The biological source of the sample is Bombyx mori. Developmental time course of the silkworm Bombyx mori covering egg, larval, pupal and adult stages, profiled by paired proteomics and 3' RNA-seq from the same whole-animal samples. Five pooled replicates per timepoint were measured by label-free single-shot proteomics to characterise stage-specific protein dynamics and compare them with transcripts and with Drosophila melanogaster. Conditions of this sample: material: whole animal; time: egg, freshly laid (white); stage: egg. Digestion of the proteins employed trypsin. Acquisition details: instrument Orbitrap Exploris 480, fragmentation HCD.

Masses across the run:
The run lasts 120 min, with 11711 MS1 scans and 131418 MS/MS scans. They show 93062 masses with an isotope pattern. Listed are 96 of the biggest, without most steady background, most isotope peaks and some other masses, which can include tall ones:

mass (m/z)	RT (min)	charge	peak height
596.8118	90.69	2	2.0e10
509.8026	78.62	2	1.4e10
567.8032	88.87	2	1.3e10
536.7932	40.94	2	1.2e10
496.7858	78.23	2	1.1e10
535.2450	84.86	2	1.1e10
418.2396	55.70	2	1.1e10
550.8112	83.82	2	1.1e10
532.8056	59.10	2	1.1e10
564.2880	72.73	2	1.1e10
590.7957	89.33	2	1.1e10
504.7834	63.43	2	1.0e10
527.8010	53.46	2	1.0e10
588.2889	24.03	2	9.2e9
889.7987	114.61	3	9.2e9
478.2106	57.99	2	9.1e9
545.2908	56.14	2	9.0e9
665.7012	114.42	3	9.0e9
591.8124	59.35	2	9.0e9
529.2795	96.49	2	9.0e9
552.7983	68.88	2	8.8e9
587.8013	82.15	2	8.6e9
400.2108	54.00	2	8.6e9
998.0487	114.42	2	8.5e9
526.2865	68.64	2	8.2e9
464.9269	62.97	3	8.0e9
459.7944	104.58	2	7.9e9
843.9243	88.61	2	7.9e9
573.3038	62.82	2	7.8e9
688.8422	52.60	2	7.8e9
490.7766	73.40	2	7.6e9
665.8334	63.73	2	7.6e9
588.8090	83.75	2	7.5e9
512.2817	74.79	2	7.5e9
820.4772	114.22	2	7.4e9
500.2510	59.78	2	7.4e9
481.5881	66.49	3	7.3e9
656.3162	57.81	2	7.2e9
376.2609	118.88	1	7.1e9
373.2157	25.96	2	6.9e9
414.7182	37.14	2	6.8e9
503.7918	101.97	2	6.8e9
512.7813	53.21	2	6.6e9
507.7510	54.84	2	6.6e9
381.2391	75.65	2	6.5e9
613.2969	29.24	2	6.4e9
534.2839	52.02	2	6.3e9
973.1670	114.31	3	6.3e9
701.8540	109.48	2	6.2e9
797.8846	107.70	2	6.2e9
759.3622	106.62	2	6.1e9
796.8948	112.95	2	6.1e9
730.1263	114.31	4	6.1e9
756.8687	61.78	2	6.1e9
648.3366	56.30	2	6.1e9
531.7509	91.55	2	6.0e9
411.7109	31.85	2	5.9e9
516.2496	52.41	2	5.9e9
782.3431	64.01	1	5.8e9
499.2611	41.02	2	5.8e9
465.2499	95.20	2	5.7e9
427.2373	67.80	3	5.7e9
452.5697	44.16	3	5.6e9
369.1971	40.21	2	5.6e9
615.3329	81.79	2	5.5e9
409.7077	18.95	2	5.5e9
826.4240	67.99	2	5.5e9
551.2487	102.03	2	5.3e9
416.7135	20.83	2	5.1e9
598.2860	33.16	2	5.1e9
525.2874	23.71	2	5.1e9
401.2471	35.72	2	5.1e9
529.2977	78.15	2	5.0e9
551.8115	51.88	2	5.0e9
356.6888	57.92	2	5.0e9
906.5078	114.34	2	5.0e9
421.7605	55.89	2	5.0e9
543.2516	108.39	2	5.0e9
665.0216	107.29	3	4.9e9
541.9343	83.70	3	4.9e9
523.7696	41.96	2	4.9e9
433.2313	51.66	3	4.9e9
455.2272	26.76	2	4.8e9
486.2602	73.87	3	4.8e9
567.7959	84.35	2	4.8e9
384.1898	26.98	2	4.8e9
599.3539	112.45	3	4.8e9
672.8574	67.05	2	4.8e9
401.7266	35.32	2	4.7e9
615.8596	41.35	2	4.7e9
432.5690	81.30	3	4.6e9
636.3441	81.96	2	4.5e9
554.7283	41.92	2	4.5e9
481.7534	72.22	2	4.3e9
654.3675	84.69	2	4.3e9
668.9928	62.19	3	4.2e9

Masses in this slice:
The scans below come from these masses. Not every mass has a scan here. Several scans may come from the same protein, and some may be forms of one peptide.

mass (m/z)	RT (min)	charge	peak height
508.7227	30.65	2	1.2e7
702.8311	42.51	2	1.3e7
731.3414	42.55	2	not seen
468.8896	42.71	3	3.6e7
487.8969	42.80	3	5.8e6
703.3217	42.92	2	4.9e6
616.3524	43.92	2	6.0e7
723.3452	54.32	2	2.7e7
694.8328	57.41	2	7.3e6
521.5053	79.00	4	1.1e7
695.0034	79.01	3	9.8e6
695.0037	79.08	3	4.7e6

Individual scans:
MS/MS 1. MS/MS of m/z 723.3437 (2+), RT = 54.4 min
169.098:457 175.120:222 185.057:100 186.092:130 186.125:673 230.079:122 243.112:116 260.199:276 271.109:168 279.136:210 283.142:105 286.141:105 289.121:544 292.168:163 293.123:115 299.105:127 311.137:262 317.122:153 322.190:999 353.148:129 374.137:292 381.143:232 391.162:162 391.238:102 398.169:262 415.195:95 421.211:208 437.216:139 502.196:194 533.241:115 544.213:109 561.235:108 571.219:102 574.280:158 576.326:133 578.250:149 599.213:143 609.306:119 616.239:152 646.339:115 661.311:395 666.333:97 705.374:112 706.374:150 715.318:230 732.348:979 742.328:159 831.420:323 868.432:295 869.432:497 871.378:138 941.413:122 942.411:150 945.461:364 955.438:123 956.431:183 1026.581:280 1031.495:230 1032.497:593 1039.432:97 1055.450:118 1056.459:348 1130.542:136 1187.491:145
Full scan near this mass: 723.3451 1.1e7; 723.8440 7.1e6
Proposed peptides:
  DNK[Carbamidomethyl]YYEANMIK | 40%
From: Vitellogenin (VG, Q27309), if the peptide is right
Ions assigned: 260.199: y2 | 391.238: y3 | 576.326: y5 | 705.374: y6 | 868.432: y7 | 1031.495: y8 | 230.079: b2 | 415.195: b3 | 578.250: b4 | 941.413: b7 | 1055.450: b8 | 398.169: b3-NH3 | 561.235: b4-NH3

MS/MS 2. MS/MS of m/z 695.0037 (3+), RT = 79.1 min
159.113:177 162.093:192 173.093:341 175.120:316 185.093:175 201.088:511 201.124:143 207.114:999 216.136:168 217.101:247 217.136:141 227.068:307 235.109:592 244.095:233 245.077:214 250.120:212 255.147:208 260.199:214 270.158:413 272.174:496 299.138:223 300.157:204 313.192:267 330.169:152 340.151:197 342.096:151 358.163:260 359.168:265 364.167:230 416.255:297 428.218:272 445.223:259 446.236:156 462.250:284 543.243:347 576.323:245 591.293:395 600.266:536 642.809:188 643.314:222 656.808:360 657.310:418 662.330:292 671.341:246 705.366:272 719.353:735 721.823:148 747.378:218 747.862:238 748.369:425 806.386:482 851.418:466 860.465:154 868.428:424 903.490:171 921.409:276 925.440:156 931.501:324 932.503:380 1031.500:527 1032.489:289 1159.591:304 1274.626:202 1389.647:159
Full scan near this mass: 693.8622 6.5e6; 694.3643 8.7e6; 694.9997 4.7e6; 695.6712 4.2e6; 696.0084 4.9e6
Proposed peptides:
  FSFPSKDN[Deamidated]KYYEANMIK | 98%
From: Vitellogenin (VG, Q27309)
Ions assigned: 260.199: y2 | 576.323: y5 | 705.366: y6 | 868.428: y7 | 1031.500: y8 | 1159.591: y9 | 1274.626: y10 | 1389.647: y11 | 851.418: y14^2+ | 235.109: b2 | 217.101: b2-H2O | 364.167: b3-H2O | 207.114: a2 | 313.192: int. PSK | 428.218: int. PSKD | 543.243: int. PSKDN[Deamidated] | 671.341: int. PSKDN[Deamidated]K

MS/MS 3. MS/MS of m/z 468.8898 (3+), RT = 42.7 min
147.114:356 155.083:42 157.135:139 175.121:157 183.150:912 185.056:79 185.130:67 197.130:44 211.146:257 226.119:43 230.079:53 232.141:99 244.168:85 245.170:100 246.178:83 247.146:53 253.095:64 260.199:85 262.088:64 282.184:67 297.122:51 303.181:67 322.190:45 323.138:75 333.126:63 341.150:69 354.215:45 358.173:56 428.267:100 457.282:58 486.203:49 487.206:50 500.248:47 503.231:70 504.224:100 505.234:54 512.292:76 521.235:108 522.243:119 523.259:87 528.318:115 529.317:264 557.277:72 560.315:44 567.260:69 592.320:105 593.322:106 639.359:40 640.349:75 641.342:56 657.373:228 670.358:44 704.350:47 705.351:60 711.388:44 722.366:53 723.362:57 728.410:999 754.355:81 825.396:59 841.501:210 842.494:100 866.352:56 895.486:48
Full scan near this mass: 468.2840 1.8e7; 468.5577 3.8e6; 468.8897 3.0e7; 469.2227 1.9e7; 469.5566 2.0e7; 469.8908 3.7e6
Proposed peptides:
  DNKYYEANM[Oxidation]IK | 90%
From: Vitellogenin (VG, Q27309)
Ions assigned: 147.114: y1 | 260.199: y2 | 592.320: y5 | 230.079: b2 | 358.173: b3 | 521.235: b4 | 457.282: y4-CH4SO | 528.318: y5-CH4SO | 341.150: b3-NH3 | 503.231: b4-H2O

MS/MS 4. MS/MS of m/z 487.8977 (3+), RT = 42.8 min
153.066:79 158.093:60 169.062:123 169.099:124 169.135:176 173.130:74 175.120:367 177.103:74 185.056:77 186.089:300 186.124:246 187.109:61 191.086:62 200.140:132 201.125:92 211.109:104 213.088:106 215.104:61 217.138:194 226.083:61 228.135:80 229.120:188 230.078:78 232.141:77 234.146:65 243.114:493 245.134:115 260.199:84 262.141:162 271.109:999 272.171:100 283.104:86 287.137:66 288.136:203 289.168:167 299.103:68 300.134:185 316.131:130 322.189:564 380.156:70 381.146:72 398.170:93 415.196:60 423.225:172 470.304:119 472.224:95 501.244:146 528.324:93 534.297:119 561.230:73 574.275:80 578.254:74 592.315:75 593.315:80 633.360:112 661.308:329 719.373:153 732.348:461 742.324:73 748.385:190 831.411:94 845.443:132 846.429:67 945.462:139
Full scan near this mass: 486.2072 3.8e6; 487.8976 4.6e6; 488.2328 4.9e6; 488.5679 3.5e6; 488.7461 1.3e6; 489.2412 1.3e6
Proposed peptides:
  DNK[Carbamidomethyl]YYEANM[Oxidation]IK | 35%
From: Vitellogenin (VG, Q27309), if the peptide is right
Ions assigned: 260.199: y2 | 592.315: y5 | 230.078: b2 | 415.196: b3 | 578.254: b4 | 398.170: b3-NH3 | 561.230: b4-NH3

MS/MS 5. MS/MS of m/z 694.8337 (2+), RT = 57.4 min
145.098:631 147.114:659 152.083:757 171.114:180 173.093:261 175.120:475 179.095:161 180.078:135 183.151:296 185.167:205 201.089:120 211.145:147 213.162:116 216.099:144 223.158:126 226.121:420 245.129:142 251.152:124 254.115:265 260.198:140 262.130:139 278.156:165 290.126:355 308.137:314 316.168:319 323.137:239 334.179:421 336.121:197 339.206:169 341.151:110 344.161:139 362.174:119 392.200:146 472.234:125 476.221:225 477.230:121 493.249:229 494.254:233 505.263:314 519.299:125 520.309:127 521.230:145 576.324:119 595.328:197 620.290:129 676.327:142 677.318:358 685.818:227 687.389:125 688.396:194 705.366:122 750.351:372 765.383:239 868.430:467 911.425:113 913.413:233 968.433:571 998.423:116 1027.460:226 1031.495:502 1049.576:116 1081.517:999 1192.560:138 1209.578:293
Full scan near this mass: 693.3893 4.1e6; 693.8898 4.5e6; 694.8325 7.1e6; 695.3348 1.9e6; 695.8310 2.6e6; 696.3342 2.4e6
Relative to scan 3, this peptide measures about 15.99 Da lighter. Recurring here: that scan's y1 and y2. Shifted by that mass: that scan's y5 to 576.324.
Proposed peptides:
  DNKYYEANMIK | 99%
From: Vitellogenin (VG, Q27309)
Ions assigned: 147.114: y1 | 260.198: y2 | 576.324: y5 | 705.366: y6 | 868.430: y7 | 1031.495: y8 | 998.423: b8 | 341.151: b3-NH3

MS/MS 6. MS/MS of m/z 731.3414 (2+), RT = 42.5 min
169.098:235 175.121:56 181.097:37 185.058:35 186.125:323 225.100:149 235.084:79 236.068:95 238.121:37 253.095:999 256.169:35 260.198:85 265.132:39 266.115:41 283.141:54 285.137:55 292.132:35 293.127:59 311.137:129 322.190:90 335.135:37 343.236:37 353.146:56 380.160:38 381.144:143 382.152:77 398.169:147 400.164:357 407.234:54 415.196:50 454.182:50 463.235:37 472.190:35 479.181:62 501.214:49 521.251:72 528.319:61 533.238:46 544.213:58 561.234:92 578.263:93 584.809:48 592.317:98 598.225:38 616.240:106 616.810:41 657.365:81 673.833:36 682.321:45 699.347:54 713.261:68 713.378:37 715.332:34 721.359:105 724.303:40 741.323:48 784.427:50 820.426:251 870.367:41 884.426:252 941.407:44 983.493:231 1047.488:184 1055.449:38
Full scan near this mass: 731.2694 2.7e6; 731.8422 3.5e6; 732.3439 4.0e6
Against scan 3, the neutral mass is about 57.02 Da heavier. Recurring here: that scan's y2 and y5. Shifted by that mass: scan 3's b3 to 415.196, b4 to 578.263.
Proposed peptides:
  DNK[Carbamidomethyl]YYEANM[Oxidation]IK | 75%
From: Vitellogenin (VG, Q27309), if the peptide is right
Ions assigned: 260.198: y2 | 407.234: y3 | 592.317: y5 | 721.359: y6 | 884.426: y7 | 1047.488: y8 | 616.810: y9^2+ | 673.833: y10^2+ | 415.196: b3 | 578.263: b4 | 741.323: b5 | 870.367: b6 | 941.407: b7 | 1055.449: b8 | 343.236: y3-CH4SO | 528.319: y5-CH4SO | 657.365: y6-CH4SO | 820.426: y7-CH4SO | 983.493: y8-CH4SO | 584.809: y9-CH4SO^2+ | 398.169: b3-NH3 | 561.234: b4-NH3 | 724.303: b5-NH3 | 699.347: p-CH4SO^2+ | 463.235: int. NK[Carbamidomethyl]Y

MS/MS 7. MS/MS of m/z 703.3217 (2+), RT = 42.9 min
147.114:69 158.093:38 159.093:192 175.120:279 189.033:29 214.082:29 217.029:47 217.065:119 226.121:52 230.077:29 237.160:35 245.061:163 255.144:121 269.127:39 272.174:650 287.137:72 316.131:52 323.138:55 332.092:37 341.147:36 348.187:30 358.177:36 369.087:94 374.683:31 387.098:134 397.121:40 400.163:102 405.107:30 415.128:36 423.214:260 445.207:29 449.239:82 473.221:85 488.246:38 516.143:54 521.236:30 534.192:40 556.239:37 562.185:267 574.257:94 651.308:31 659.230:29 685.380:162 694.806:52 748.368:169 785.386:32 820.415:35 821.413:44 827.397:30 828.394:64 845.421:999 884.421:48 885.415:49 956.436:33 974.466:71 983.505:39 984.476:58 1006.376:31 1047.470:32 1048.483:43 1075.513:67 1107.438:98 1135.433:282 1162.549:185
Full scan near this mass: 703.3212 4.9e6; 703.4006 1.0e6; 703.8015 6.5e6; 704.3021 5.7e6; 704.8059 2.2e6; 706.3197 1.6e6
Proposed peptides: unknown

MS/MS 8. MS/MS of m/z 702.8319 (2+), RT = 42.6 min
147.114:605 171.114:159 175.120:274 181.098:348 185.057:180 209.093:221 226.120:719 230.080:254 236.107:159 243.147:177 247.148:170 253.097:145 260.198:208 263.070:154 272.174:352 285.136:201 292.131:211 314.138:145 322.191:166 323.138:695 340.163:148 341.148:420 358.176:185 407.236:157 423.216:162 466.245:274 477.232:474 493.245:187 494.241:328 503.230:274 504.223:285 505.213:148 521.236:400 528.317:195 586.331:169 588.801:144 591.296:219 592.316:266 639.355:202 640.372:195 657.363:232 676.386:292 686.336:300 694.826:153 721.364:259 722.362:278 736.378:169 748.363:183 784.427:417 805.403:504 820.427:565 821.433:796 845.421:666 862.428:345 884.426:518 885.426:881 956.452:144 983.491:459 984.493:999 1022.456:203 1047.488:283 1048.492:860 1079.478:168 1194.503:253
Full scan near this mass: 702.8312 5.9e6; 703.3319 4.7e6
Same neutral mass as scan 3, in a different charge state and at about the same time. Recurring here: that scan's b2, b3, b4, y1, y2 and y5.
Proposed peptides:
  DNKYYEANM[Oxidation]IK | 99%
From: Vitellogenin (VG, Q27309)
Ions assigned: 147.114: y1 | 260.198: y2 | 407.236: y3 | 592.316: y5 | 721.364: y6 | 884.426: y7 | 1047.488: y8 | 230.080: b2 | 358.176: b3 | 521.236: b4 | 528.317: y5-CH4SO | 657.363: y6-CH4SO | 820.427: y7-CH4SO | 983.491: y8-CH4SO | 340.163: b3-H2O | 341.148: b3-NH3 | 503.230: b4-H2O | 493.245: a4

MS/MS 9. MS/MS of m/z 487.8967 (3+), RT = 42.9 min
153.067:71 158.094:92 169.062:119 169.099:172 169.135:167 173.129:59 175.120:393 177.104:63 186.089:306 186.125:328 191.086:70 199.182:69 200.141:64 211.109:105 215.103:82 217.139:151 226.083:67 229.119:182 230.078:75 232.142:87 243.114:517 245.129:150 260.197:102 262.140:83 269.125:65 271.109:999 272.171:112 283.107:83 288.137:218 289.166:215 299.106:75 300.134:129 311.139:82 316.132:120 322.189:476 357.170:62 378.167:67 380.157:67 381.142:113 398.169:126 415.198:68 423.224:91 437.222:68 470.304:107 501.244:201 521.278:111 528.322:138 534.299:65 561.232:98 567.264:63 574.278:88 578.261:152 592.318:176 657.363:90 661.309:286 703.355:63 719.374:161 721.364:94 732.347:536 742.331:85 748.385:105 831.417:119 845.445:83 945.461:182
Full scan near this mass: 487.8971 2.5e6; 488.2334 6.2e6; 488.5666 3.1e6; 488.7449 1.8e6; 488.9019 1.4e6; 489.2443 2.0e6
Proposed peptides:
  DNK[Carbamidomethyl]YYEANM[Oxidation]IK | 35%
From: Vitellogenin (VG, Q27309), if the peptide is right
Ions assigned: 260.197: y2 | 521.278: y4 | 592.318: y5 | 721.364: y6 | 230.078: b2 | 415.198: b3 | 578.261: b4 | 528.322: y5-CH4SO | 657.363: y6-CH4SO | 703.355: y6-H2O | 398.169: b3-NH3 | 561.232: b4-NH3

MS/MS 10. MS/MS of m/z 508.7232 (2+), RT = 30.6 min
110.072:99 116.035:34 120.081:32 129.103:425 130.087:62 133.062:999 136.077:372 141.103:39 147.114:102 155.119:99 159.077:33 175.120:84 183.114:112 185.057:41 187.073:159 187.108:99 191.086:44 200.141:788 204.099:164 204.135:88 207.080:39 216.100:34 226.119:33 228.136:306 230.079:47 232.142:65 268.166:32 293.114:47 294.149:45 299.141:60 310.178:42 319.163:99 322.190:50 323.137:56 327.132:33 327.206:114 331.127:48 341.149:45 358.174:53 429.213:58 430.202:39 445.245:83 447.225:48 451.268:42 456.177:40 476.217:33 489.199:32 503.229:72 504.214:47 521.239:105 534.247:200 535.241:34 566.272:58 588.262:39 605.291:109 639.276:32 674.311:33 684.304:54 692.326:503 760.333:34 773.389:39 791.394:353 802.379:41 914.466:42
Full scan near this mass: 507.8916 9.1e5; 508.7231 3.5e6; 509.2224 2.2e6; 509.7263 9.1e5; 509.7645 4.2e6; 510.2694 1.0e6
Against scan 3, the neutral mass is about 388.22 Da lighter. Shared peaks include that scan's b2, b3 and b4. Shifted by that mass: scan 3's y5 to 204.099 (y2 here).
Proposed peptides:
  DNKYYEAN | 99%
From: Vitellogenin (VG, Q27309)
Ions assigned: 133.062: y1 | 204.099: y2 | 230.079: b2 | 358.174: b3 | 521.239: b4 | 684.304: b5 | 116.035: y1-NH3 | 187.073: y2-NH3 | 341.149: b3-NH3 | 503.229: b4-H2O | 504.214: b4-NH3 | 456.177: int. YYE | 136.077: imm Y

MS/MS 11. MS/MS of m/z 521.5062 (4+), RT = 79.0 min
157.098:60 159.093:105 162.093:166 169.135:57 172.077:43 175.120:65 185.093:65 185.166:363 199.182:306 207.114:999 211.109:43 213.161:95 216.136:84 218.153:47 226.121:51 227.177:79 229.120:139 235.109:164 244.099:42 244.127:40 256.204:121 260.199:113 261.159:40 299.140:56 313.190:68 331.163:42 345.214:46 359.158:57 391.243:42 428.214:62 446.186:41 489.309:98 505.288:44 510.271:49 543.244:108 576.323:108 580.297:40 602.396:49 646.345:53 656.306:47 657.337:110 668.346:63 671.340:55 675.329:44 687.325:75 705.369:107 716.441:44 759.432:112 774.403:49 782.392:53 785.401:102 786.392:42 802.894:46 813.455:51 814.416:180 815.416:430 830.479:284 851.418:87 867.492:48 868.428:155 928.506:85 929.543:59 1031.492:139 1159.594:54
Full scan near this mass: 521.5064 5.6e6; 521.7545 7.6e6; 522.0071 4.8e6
Same neutral mass as scan 2, in a different charge state and at about the same time. Recurring here: scan 2's b2, y2, y5, y6, y7, y8, y9 and y14^2+.
Proposed peptides:
  FSFPSKDN[Deamidated]KYYEANMIK | 85%
From: Vitellogenin (VG, Q27309)
Ions assigned: 260.199: y2 | 391.243: y3 | 505.288: y4 | 576.323: y5 | 705.369: y6 | 868.428: y7 | 1031.492: y8 | 1159.594: y9 | 580.297: y9^2+ | 802.894: y13^2+ | 851.418: y14^2+ | 235.109: b2 | 207.114: a2 | 313.190: int. PSK | 331.163: int. SKD | 359.158: int. KDN[Deamidated] | 543.244: int. PSKDN[Deamidated] | 671.340: int. PSKDN[Deamidated]K

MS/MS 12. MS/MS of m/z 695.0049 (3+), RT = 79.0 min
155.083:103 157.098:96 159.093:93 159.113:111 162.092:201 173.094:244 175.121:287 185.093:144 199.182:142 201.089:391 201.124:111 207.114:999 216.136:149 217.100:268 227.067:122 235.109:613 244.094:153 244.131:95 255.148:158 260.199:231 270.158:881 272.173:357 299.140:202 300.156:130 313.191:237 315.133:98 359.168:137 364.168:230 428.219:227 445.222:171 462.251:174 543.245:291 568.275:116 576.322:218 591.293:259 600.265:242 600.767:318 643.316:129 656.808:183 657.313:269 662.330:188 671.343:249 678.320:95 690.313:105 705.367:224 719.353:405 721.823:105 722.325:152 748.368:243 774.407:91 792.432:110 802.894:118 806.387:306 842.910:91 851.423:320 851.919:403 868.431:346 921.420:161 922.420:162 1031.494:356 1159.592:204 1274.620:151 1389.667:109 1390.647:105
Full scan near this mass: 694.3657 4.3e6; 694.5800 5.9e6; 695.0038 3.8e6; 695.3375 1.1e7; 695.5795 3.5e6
The same neutral mass as scan 11, in a different charge state and at about the same time. Recurring here: scan 11's y2, y5, y6, y7, y8, y9, y13^2+ and y14^2+.
Proposed peptides:
  FSFPSKDN[Deamidated]KYYEANMIK | 95%
From: Vitellogenin (VG, Q27309)
Ions assigned: 260.199: y2 | 576.322: y5 | 705.367: y6 | 868.431: y7 | 1031.494: y8 | 1159.592: y9 | 1274.620: y10 | 802.894: y13^2+ | 851.423: y14^2+ | 235.109: b2 | 842.910: y14-NH3^2+ | 217.100: b2-H2O | 364.168: b3-H2O | 207.114: a2 | 313.191: int. PSK | 315.133: int. EAN | 428.219: int. PSKD | 543.245: int. PSKDN[Deamidated] | 671.343: int. PSKDN[Deamidated]K | 851.919: y14^2+ M+1

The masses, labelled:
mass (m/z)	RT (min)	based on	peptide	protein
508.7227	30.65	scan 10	DNKYYEAN	VG
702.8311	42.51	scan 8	DNKYYEANM[Oxidation]IK	VG
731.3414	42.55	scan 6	DNK[Carbamidomethyl]YYEANM[Oxidation]IK (uncertain)	VG, if the peptide is right
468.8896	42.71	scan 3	DNKYYEANM[Oxidation]IK	VG
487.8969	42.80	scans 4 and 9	DNK[Carbamidomethyl]YYEANM[Oxidation]IK (only a guess)	VG, if the peptide is right
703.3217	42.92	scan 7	unknown	-
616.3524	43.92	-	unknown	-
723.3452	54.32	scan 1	DNK[Carbamidomethyl]YYEANMIK (only a guess)	VG, if the peptide is right
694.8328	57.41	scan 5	DNKYYEANMIK	VG
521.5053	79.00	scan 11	FSFPSKDN[Deamidated]KYYEANMIK	VG
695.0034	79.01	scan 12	FSFPSKDN[Deamidated]KYYEANMIK	VG
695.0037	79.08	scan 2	FSFPSKDN[Deamidated]KYYEANMIK	VG

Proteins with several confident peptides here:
- Scans 2, 3, 5, 8, 10, 11 and 12: 3 peptides of Vitellogenin (VG, Q27309). These scans cover residues 963-979 of its 1782 residues. Scans 1, 4, 6 and 9 may belong here too.